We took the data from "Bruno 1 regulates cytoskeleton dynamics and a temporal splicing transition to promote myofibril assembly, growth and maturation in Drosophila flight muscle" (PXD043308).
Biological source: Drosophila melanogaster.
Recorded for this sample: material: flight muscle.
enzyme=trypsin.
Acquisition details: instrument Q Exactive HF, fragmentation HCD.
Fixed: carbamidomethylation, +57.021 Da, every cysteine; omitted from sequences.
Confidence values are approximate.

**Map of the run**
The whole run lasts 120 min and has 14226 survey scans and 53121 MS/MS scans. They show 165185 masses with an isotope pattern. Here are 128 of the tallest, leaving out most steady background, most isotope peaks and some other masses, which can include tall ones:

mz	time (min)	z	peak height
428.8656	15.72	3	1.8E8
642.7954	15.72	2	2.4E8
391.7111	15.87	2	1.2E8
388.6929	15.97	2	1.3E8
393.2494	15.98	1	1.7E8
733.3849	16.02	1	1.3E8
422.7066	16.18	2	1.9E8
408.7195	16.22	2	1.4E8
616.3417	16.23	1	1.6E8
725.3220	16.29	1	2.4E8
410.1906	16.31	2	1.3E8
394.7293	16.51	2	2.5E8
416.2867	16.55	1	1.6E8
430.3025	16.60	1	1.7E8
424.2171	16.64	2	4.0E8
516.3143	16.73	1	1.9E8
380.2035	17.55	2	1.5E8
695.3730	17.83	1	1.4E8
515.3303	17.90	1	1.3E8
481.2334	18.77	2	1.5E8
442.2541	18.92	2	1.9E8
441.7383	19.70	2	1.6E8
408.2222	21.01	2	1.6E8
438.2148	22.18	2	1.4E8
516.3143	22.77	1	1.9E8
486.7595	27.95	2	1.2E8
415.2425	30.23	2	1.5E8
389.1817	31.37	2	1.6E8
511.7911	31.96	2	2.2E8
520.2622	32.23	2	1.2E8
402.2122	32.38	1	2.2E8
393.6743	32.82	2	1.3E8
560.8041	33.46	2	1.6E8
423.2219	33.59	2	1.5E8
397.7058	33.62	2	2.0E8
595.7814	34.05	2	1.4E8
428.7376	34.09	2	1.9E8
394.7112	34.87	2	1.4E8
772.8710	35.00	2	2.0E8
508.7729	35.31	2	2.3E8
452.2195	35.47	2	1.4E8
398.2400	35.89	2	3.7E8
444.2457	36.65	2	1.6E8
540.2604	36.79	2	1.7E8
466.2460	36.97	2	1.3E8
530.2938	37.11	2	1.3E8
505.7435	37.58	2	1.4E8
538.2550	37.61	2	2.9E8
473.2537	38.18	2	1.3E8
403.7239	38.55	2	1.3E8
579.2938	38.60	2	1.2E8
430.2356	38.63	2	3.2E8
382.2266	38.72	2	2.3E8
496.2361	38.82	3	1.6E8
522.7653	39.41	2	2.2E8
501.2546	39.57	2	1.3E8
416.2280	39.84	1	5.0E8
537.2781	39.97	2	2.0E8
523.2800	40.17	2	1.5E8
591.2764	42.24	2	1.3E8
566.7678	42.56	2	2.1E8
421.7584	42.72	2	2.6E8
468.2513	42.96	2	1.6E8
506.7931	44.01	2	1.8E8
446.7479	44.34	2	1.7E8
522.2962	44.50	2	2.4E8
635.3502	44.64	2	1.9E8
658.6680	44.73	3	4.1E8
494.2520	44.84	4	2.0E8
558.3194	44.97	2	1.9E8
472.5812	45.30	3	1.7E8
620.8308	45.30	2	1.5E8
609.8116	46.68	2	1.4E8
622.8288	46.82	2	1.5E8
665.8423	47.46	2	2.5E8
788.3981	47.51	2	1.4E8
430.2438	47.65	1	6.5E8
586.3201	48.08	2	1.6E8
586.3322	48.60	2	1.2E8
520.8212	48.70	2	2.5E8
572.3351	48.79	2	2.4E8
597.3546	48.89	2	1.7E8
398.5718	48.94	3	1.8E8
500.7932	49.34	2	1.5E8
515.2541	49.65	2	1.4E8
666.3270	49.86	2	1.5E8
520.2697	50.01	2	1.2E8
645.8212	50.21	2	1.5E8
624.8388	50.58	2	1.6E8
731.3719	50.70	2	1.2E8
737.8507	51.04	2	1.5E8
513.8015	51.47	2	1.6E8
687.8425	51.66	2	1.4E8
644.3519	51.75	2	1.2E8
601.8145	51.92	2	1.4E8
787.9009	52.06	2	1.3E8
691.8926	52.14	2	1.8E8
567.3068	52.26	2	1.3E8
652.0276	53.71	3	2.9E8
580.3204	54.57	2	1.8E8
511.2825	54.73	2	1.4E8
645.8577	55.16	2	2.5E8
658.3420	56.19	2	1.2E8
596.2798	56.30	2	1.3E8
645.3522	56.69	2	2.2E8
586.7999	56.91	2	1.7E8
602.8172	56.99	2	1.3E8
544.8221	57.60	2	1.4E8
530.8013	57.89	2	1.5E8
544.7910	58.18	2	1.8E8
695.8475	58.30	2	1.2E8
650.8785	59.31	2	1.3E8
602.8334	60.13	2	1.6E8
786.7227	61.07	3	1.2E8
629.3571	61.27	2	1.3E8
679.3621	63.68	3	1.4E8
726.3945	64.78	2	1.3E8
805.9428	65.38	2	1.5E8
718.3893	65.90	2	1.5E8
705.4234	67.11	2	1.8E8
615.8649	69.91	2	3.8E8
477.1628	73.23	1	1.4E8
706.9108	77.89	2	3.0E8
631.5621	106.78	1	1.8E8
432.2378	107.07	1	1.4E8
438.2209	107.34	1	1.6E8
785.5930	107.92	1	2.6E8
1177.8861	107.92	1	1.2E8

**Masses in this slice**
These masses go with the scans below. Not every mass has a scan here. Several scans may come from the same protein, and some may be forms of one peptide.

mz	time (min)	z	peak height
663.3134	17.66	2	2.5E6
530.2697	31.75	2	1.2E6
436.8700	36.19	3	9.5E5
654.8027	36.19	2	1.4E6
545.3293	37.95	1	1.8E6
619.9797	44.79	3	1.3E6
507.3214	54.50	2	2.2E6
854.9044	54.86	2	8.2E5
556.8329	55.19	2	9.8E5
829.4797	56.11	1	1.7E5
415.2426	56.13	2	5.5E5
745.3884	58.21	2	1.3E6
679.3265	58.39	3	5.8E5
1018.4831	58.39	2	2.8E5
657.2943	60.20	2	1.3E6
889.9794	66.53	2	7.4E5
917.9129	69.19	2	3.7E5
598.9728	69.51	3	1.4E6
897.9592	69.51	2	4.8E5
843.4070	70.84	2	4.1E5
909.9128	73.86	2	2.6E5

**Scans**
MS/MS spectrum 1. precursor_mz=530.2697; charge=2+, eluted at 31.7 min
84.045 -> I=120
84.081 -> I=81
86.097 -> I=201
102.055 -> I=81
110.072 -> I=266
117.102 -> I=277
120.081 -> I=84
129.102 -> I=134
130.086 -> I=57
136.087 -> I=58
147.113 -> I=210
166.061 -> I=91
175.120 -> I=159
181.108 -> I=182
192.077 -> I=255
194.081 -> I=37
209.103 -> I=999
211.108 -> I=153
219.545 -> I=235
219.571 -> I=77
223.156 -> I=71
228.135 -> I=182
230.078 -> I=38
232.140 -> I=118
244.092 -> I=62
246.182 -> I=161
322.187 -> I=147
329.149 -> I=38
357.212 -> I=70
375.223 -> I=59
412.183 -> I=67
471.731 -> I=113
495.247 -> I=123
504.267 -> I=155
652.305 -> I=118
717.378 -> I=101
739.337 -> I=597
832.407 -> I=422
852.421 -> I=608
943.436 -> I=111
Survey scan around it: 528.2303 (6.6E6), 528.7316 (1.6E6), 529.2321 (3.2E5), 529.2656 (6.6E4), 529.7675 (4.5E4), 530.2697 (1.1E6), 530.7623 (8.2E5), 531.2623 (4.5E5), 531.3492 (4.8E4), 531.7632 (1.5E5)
Candidate sequences: {"VQDNVEEVK": "99%"}
Source protein: Syntaxin-1A (Syx1A, Q24547)
Fragment annotation:
  147.11 y1
  246.18 y2
  375.22 y3
  504.27 y4
  717.38 y6
  832.41 y7
  228.14 b2
  129.10 y1-H2O
  130.09 y1-NH3
  357.21 y3-H2O
  943.44 y8-NH3
  471.73 y8-H2O++
  211.11 b2-NH3
  84.05 immonium E-H2O
  84.08 immonium K-NH3
  102.06 immonium E

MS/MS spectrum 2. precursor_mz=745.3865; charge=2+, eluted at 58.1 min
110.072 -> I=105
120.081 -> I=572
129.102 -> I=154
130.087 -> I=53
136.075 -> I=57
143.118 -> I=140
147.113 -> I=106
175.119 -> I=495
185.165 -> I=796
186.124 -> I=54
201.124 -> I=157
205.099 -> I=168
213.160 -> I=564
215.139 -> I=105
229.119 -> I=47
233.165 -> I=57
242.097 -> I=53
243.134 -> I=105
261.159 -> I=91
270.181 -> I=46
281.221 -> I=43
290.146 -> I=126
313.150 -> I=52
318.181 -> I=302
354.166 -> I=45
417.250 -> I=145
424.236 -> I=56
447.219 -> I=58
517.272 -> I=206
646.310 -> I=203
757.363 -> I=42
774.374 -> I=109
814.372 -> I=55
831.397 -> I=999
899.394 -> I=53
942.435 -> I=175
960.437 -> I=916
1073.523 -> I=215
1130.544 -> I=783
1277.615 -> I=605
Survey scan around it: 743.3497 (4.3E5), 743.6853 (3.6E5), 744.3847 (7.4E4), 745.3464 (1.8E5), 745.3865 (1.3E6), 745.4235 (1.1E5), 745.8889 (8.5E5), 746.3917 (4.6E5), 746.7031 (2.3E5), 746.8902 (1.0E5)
Candidate sequences: {"VLFGLEGQENIDR": "99%"}
Source protein: Mitochondrial inner membrane protease ATP23 (Dmel\CG5131, Q9VJD0)
Fragment annotation:
  175.12 y1
  290.15 y2
  517.27 y4
  646.31 y5
  774.37 y6
  831.40 y7
  960.44 y8
  1073.52 y9
  1130.54 y10
  1277.62 y11
  213.16 b2
  417.25 b4
  814.37 y7-NH3
  942.44 y8-H2O
  185.17 a2
  201.12 int. ID-CO
  205.10 int. FG
  215.14 int. LE-CO
  229.12 int. ID
  233.17 int. LF-CO
  243.13 int. LE
  261.16 int. LF
  318.18 int. LFG
  120.08 immonium F

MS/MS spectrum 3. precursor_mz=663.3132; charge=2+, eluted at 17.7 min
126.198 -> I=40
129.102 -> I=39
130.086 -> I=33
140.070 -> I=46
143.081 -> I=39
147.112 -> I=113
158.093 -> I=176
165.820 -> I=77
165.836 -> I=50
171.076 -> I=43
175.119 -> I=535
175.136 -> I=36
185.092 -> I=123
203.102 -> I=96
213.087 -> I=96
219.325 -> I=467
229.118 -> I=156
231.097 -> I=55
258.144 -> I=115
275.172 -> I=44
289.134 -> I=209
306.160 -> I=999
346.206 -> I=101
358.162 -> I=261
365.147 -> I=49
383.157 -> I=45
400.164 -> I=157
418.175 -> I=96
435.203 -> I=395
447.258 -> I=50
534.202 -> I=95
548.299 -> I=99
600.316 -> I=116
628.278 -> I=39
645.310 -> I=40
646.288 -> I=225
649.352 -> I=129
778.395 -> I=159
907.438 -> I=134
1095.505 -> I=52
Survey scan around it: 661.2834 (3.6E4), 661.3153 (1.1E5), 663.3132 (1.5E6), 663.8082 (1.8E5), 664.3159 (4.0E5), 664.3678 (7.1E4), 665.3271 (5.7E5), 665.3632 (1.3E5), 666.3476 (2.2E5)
Candidate sequences: {"ETSTEETTTAQK": "90%"}
Source protein: Mitochondrial inner membrane protease ATP23 (Dmel\CG5131, Q9VJD0)
Fragment annotation:
  147.11 y1
  275.17 y2
  346.21 y3
  447.26 y4
  548.30 y5
  649.35 y6
  778.40 y7
  907.44 y8
  1095.51 y10
  231.10 b2
  129.10 y1-H2O
  130.09 y1-NH3
  258.14 y2-NH3
  213.09 b2-H2O
  203.10 a2

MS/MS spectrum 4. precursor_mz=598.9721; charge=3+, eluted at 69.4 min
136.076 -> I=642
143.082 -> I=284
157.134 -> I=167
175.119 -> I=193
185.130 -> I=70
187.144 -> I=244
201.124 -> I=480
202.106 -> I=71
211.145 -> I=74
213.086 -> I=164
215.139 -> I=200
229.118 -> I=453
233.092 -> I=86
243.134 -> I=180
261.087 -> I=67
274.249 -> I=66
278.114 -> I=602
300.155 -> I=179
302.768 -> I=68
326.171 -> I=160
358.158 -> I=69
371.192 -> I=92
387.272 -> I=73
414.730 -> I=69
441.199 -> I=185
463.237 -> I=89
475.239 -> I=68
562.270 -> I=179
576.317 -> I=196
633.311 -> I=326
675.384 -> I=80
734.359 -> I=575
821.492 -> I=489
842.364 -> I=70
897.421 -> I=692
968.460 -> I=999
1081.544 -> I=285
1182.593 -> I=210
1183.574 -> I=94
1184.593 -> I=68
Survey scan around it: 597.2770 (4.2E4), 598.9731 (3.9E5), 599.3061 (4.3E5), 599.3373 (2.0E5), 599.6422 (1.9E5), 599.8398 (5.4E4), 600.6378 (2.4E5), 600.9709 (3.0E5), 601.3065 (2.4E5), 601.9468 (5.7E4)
Candidate sequences: {"AALDLETLAYTASHYR": "99%"}
Source protein: F-actin-capping protein subunit alpha (cpa, Q9W2N0)
Fragment annotation:
  175.12 y1
  475.24 y3
  562.27 y4
  633.31 y5
  734.36 y6
  897.42 y7
  968.46 y8
  1081.54 y9
  1182.59 y10
  143.08 b2
  371.19 b4
  157.13 int. AL-CO
  185.13 int. AL
  187.14 int. TL-CO
  201.12 int. LD-CO
  215.14 int. TL
  229.12 int. LD
  243.13 int. LE
  300.16 int. ALD
  136.08 immonium Y

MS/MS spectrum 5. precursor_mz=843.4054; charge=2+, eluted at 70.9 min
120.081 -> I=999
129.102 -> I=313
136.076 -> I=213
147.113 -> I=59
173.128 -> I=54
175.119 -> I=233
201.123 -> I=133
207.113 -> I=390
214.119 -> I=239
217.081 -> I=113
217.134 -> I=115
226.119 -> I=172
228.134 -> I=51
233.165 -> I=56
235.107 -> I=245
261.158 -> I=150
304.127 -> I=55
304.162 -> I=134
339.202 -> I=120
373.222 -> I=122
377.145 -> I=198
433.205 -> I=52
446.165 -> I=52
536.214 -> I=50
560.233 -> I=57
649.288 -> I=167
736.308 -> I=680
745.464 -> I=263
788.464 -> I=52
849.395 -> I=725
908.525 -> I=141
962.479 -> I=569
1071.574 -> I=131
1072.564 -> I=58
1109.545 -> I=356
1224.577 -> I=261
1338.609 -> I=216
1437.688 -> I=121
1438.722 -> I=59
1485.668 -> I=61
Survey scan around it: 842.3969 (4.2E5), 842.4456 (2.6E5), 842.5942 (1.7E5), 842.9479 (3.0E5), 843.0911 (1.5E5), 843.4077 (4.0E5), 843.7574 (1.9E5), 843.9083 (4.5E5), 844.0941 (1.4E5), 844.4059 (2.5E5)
Candidate sequences: {"LSFNDFLLSSEEER": "99%"}
Source protein: Hydroxymethylglutaryl-CoA synthase (Hmgs, Q7K4Q9)
Fragment annotation:
  175.12 y1
  304.16 y2
  433.21 y3
  649.29 y5
  736.31 y6
  849.40 y7
  962.48 y8
  1109.55 y9
  1224.58 y10
  1338.61 y11
  1485.67 y12
  201.12 b2
  560.23 b5-NH3
  173.13 a2
  207.11 int. SF-CO
  217.08 int. SE
  233.17 int. FL-CO
  235.11 int. SF
  261.16 int. FL
  377.15 int. FND
  120.08 immonium F

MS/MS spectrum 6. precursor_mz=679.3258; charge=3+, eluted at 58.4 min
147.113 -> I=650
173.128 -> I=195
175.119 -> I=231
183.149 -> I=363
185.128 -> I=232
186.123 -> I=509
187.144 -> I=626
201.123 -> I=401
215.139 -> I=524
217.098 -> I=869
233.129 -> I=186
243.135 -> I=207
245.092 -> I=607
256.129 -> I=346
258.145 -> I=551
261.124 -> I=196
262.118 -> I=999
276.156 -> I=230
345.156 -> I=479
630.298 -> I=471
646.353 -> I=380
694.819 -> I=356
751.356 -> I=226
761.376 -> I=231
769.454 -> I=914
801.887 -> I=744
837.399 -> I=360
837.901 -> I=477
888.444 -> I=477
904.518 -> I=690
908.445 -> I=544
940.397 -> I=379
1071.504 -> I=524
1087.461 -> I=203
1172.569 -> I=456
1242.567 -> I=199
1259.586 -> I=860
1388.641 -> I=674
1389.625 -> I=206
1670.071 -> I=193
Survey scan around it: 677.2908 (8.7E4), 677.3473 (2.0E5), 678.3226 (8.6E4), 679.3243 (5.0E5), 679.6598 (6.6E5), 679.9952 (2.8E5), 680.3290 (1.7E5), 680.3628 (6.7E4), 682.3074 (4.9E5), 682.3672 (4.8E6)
Candidate sequences: {"FNTATLESTYFDRDVEK": "99%"}
Source protein: Hydroxymethylglutaryl-CoA synthase (Hmgs, Q7K4Q9)
Fragment annotation:
  147.11 y1
  276.16 y2
  646.35 y5
  761.38 y6
  908.45 y7
  1071.50 y8
  1172.57 y9
  1259.59 y10
  630.30 y10++
  1388.64 y11
  694.82 y11++
  751.36 y12++
  801.89 y13++
  837.40 y14++
  262.12 b2
  258.15 y2-H2O
  1242.57 y10-NH3
  245.09 b2-NH3
  345.16 b3-H2O
  187.14 int. TL-CO
  215.14 int. TL
  243.14 int. LE
  837.90 y14++ isotope

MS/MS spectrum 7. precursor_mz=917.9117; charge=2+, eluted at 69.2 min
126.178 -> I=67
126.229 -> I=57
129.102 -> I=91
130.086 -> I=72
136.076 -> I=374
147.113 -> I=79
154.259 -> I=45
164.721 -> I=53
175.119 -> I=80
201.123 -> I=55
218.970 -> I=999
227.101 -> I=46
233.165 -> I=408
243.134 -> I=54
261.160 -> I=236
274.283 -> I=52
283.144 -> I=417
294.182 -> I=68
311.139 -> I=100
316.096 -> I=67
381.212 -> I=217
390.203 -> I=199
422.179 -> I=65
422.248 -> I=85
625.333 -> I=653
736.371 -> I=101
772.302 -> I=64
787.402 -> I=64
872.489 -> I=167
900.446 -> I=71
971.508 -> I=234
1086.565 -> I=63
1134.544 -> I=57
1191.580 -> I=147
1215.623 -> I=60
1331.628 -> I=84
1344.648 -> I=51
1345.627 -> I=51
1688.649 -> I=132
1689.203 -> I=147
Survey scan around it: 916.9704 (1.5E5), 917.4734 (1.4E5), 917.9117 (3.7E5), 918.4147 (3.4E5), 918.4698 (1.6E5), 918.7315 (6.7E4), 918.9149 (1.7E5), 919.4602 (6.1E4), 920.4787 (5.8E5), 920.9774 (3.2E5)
Candidate sequences: {"FYEGM[Oxidation]GYAFQPFSFK": "99%"}
Source protein: V-type proton ATPase subunit a (Vha100-2, Q9VE75)
Fragment annotation:
  147.11 y1
  294.18 y2
  381.21 y3
  625.33 y5
  900.45 y7
  971.51 y8
  1134.54 y9
  1191.58 y10
  311.14 b2
  129.10 y1-H2O
  130.09 y1-NH3
  736.37 y6-NH3
  422.18 b3-H2O
  283.14 a2
  136.08 immonium Y

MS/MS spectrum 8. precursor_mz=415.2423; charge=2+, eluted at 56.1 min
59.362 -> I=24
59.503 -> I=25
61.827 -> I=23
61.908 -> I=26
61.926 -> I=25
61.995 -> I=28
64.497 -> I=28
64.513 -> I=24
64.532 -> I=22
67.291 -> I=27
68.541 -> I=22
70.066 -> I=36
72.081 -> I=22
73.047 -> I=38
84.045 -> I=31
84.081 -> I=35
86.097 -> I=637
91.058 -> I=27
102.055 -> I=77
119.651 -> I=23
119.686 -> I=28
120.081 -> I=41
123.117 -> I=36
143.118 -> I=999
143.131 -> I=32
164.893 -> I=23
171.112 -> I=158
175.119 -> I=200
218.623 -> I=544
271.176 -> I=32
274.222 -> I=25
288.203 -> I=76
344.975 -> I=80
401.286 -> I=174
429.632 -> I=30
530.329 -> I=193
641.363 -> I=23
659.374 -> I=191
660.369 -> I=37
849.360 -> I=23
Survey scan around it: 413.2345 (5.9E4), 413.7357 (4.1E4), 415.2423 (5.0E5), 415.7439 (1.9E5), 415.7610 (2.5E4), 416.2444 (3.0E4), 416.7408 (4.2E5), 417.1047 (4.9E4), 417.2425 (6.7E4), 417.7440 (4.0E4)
Candidate sequences: {"GLEELLR": "99%"}
Source protein: Ran GTPase-activating protein (RanGAP, Q9VIW3)
Fragment annotation:
  175.12 y1
  288.20 y2
  401.29 y3
  530.33 y4
  659.37 y5
  171.11 b2
  271.18 y2-NH3
  641.36 y5-H2O
  143.12 a2
  84.05 immonium E-H2O
  86.10 immonium L/I
  102.06 immonium E

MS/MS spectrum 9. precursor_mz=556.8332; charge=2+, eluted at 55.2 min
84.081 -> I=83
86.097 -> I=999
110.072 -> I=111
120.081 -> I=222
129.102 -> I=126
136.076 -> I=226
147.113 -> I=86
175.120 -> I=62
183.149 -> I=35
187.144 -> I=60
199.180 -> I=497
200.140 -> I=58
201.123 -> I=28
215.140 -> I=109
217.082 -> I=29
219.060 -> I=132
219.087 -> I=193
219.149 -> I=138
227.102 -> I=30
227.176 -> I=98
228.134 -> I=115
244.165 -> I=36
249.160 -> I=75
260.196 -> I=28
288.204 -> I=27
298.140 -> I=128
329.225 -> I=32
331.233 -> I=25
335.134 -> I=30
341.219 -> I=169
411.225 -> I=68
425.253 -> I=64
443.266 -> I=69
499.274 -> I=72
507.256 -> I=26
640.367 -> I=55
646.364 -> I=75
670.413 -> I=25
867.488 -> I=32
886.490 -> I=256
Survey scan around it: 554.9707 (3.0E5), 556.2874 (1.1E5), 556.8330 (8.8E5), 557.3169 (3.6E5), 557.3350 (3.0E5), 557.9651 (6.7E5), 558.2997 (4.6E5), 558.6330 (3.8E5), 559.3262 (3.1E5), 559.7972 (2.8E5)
Candidate sequences: {"LISEIPEALK": "70%"}
Source protein: Ran GTPase-activating protein (RanGAP, Q9VIW3), if the peptide is right
Fragment annotation:
  147.11 y1
  260.20 y2
  331.23 y3
  670.41 y6
  886.49 y8
  227.18 b2
  129.10 y1-H2O
  199.18 a2
  201.12 int. IS
  217.08 int. SE
  227.10 int. PE
  298.14 int. PEA
  411.23 int. IPEA
  84.08 immonium K-NH3
  86.10 immonium L/I

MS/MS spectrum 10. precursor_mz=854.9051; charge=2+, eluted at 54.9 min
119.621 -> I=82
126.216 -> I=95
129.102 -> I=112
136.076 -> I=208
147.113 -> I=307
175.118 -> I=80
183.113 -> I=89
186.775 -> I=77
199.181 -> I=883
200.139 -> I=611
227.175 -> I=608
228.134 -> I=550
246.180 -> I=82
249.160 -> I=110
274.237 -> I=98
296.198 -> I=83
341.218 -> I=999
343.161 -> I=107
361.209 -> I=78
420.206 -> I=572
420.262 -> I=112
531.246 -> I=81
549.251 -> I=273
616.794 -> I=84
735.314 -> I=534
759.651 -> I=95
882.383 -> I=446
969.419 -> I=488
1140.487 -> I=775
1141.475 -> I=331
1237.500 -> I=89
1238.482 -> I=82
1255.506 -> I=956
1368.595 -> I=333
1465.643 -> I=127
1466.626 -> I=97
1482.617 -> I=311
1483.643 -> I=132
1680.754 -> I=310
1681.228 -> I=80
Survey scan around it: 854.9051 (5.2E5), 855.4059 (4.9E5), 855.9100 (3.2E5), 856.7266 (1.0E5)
Candidate sequences: {"ILNLDGNSFGEEGSEK": "99%"}
Source protein: Ran GTPase-activating protein (RanGAP, Q9VIW3)
Fragment annotation:
  147.11 y1
  420.21 y4
  549.25 y5
  735.31 y7
  882.38 y8
  969.42 y9
  1140.49 y11
  1255.51 y12
  1368.60 y13
  227.18 b2
  341.22 b3
  129.10 y1-H2O
  531.25 y5-H2O
  1237.50 y12-H2O
  1238.48 y12-NH3
  199.18 a2
  200.14 int. LN-CO
  228.13 int. LN
  343.16 int. NLD

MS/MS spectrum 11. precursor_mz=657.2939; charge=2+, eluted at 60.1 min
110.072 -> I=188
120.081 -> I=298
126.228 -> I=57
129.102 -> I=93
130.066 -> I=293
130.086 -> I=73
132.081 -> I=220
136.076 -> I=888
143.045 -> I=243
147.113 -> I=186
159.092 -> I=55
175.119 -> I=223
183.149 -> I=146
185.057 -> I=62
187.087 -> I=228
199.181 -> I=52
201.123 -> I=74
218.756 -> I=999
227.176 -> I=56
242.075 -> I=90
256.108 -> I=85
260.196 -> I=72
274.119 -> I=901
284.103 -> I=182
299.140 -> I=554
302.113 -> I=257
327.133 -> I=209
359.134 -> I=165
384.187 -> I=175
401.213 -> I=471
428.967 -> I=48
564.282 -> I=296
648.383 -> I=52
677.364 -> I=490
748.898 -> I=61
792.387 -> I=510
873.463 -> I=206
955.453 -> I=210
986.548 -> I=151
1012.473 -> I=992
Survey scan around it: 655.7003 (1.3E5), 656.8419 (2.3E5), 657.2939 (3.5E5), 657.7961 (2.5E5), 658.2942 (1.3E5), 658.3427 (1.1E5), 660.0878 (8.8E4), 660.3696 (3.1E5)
Candidate sequences: {"DWGYDLYPER": "99%"}
Source protein: Mitochondrial inner membrane protease ATP23 (Dmel\CG5131, Q9VJD0)
Fragment annotation:
  175.12 y1
  401.21 y3
  564.28 y4
  677.36 y5
  792.39 y6
  955.45 y7
  1012.47 y8
  302.11 b2
  359.13 b3
  384.19 y3-NH3
  284.10 b2-H2O
  274.12 a2
  136.08 immonium Y
  159.09 immonium W

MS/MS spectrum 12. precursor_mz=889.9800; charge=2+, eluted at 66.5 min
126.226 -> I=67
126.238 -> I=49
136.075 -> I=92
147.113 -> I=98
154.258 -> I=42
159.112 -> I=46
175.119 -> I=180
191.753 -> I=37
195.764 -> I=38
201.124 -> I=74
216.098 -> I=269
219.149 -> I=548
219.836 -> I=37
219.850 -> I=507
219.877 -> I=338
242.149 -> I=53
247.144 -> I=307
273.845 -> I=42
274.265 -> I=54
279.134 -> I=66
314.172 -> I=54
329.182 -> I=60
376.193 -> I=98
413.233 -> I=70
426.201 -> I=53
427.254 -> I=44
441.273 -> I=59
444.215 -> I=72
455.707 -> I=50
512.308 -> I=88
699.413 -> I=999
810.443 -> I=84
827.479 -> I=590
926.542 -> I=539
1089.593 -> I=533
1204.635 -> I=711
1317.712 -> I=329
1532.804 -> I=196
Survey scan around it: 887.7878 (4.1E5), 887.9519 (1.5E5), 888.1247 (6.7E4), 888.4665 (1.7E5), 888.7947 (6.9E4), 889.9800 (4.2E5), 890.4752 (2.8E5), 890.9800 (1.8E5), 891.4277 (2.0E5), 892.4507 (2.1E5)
Candidate sequences: {"FVSQLDYVQPLLNSR": "99%"}
Source protein: Hydroxymethylglutaryl-CoA synthase (Hmgs, Q7K4Q9)
Fragment annotation:
  175.12 y1
  376.19 y3
  699.41 y6
  827.48 y7
  926.54 y8
  1089.59 y9
  1204.64 y10
  1317.71 y11
  1532.80 y13
  247.14 b2
  810.44 y7-NH3
  219.15 a2
  216.10 int. SQ
  242.15 int. QL
  329.18 int. SQL
  136.08 immonium Y

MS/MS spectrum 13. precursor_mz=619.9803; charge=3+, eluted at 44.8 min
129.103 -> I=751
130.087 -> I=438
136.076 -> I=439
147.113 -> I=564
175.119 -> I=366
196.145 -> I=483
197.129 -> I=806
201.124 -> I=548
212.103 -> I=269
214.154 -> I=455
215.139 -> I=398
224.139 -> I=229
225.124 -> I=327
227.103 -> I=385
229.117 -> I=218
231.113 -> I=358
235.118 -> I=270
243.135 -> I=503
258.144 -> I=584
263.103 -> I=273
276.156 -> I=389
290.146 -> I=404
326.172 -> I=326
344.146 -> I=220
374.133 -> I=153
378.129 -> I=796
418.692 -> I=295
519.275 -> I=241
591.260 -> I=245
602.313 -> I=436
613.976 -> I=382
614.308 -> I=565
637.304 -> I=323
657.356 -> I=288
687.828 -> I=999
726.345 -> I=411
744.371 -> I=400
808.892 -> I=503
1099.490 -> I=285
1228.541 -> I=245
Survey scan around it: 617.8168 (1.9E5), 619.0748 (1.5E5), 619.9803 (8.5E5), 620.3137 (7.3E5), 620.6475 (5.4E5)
Candidate sequences: {"QLEITGRPTNDDELEK": "90%"}
Source protein: Syntaxin-1A (Syx1A, Q24547)
Fragment annotation:
  147.11 y1
  276.16 y2
  637.30 y11++
  687.83 y12++
  744.37 y13++
  808.89 y14++
  129.10 y1-H2O
  130.09 y1-NH3
  258.14 y2-H2O
  224.14 b2-H2O
  225.12 b2-NH3
  726.35 b13-H2O++
  214.15 a2
  613.98 precursor-H2O+++
  614.31 precursor-NH3+++

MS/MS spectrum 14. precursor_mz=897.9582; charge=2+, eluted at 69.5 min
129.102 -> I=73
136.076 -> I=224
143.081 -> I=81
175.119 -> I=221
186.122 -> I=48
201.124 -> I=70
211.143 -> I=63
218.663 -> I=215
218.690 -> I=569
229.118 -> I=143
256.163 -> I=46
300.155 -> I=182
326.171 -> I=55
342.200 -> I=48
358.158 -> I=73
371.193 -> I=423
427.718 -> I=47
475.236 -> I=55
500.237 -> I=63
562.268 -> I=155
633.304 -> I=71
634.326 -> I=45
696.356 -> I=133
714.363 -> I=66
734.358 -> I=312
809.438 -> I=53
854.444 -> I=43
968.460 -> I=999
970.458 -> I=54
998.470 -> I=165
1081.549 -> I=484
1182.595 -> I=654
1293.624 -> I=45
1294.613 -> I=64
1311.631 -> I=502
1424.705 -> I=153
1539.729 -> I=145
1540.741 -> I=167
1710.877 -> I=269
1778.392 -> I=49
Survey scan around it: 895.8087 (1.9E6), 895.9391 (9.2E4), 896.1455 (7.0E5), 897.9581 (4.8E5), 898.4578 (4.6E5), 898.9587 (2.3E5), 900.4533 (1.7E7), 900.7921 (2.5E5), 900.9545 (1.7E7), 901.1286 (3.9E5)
The same neutral mass as scan 4, at another charge and at about the same time. The peaks in common include scan 4's y1, y3, y4, y5, y6, y8, y9 and y10.
Candidate sequences: {"AALDLETLAYTASHYR": "99%"}
Source protein: F-actin-capping protein subunit alpha (cpa, Q9W2N0)
Fragment annotation:
  175.12 y1
  475.24 y3
  562.27 y4
  633.30 y5
  734.36 y6
  968.46 y8
  1081.55 y9
  1182.60 y10
  1311.63 y11
  1424.71 y12
  1539.73 y13
  143.08 b2
  256.16 b3
  371.19 b4
  714.36 b7
  1293.62 y11-H2O
  1294.61 y11-NH3
  696.36 b7-H2O
  809.44 b8-H2O
  201.12 int. LD-CO
  229.12 int. LD
  300.16 int. ALD
  342.20 int. LDL
  358.16 int. DLE
  136.08 immonium Y
  1540.74 y13 isotope

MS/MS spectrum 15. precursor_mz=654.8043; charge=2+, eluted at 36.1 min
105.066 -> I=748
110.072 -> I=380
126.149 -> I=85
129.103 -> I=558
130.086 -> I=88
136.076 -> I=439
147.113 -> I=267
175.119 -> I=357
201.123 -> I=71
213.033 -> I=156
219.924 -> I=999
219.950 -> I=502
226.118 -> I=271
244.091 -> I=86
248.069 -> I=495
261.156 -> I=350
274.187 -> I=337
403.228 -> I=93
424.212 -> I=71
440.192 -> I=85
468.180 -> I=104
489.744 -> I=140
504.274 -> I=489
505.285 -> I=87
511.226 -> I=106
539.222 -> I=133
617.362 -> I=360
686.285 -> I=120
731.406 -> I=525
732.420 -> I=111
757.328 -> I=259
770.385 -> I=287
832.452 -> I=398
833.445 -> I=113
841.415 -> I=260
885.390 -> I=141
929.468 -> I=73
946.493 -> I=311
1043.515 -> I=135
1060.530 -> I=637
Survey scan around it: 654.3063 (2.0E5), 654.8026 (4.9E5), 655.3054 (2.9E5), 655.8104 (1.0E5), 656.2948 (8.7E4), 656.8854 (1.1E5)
Candidate sequences: {"DGASHAFAQYNK": "99%"}
Source protein: F-actin-capping protein subunit alpha (cpa, Q9W2N0)
Fragment annotation:
  147.11 y1
  261.16 y2
  424.21 y3
  770.39 y6
  841.42 y7
  489.74 y8++
  244.09 b3
  468.18 b5
  539.22 b6
  686.29 b7
  757.33 b8
  885.39 b9
  129.10 y1-H2O
  130.09 y1-NH3
  440.19 a5
  511.23 a6
  110.07 immonium H
  136.08 immonium Y
Looks chimeric with: SCNNTNLTEVR (2+), giving y1 175.12, b2 248.07, y2 274.19, y3 403.23, y4 504.27, y5 617.36, y6 731.41, y7 832.45, y8 946.49

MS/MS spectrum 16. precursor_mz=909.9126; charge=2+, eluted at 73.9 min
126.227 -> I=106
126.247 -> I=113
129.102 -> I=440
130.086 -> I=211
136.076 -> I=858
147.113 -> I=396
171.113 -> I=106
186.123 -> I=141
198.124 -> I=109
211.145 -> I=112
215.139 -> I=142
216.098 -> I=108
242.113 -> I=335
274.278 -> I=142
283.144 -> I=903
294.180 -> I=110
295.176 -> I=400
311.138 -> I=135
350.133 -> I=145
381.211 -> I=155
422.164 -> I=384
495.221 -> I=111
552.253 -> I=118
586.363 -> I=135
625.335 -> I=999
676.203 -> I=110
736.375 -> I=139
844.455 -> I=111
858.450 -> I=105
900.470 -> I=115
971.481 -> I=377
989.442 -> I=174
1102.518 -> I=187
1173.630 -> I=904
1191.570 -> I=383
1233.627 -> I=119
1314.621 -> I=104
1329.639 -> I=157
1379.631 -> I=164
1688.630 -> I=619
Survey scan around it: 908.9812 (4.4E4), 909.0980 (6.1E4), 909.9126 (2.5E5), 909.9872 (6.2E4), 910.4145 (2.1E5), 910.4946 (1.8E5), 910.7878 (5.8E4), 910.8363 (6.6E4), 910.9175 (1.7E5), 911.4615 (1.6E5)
Relative to scan 7, the neutral mass is about 16.00 Da lighter. The peaks in common include that scan's b2, y1, y2, y3, y5 and y10.
Candidate sequences: {"FYEGMGYAFQPFSFK": "99%"}
Source protein: V-type proton ATPase subunit a (Vha100-2, Q9VE75)
Fragment annotation:
  147.11 y1
  294.18 y2
  381.21 y3
  625.34 y5
  900.47 y7
  971.48 y8
  1191.57 y10
  1379.63 y12
  311.14 b2
  129.10 y1-H2O
  130.09 y1-NH3
  736.38 y6-NH3
  422.16 b3-H2O
  283.14 a2
  350.13 int. YEG
  136.08 immonium Y

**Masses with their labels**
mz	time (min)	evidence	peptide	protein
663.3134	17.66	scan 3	ETSTEETTTAQK	Mitochondrial inner membrane protease ATP23 (Q9VJD0)
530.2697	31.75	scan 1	VQDNVEEVK	Syx1A
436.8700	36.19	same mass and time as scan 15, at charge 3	DGASHAFAQYNK	cpa
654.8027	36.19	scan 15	DGASHAFAQYNK	cpa
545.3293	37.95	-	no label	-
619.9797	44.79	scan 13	QLEITGRPTNDDELEK	Syx1A
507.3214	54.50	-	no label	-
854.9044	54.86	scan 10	ILNLDGNSFGEEGSEK	RanGAP
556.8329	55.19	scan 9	LISEIPEALK (uncertain)	RanGAP, if the peptide is right
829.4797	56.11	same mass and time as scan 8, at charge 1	GLEELLR	RanGAP
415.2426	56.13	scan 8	GLEELLR	RanGAP
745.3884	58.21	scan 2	VLFGLEGQENIDR	Mitochondrial inner membrane protease ATP23 (Q9VJD0)
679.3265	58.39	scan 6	FNTATLESTYFDRDVEK	Hmgs
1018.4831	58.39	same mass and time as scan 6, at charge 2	FNTATLESTYFDRDVEK	Hmgs
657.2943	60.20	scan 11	DWGYDLYPER	Mitochondrial inner membrane protease ATP23 (Q9VJD0)
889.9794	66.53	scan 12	FVSQLDYVQPLLNSR	Hmgs
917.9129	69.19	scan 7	FYEGM[Oxidation]GYAFQPFSFK	Vha100-2
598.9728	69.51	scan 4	AALDLETLAYTASHYR	cpa
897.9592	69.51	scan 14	AALDLETLAYTASHYR	cpa
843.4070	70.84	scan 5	LSFNDFLLSSEEER	Hmgs
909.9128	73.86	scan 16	FYEGMGYAFQPFSFK	Vha100-2

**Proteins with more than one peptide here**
- Scans 1 and 13: 2 peptides of Syntaxin-1A (Syx1A, Q24547). These scans cover residues 50-58 and 155-170 of its 291 residues.
- Scans 2, 3 and 11: 3 peptides of Mitochondrial inner membrane protease ATP23 (Dmel\CG5131, Q9VJD0). These scans cover residues 41-62 and 74-86 of its 283 residues.
- Scans 4, 14 and 15: 2 peptides of F-actin-capping protein subunit alpha (cpa, Q9W2N0). These scans cover residues 46-57 and 120-135 of its 286 residues.
- Scans 5, 6 and 12: 3 peptides of Hydroxymethylglutaryl-CoA synthase (Hmgs, Q7K4Q9). These scans cover residues 269-282, 292-308 and 389-403 of its 465 residues.
- Scans 8 and 10: 2 peptides of Ran GTPase-activating protein (RanGAP, Q9VIW3). These scans cover residues 127-133 and 321-336 of its 596 residues. Scan 9 may belong here too.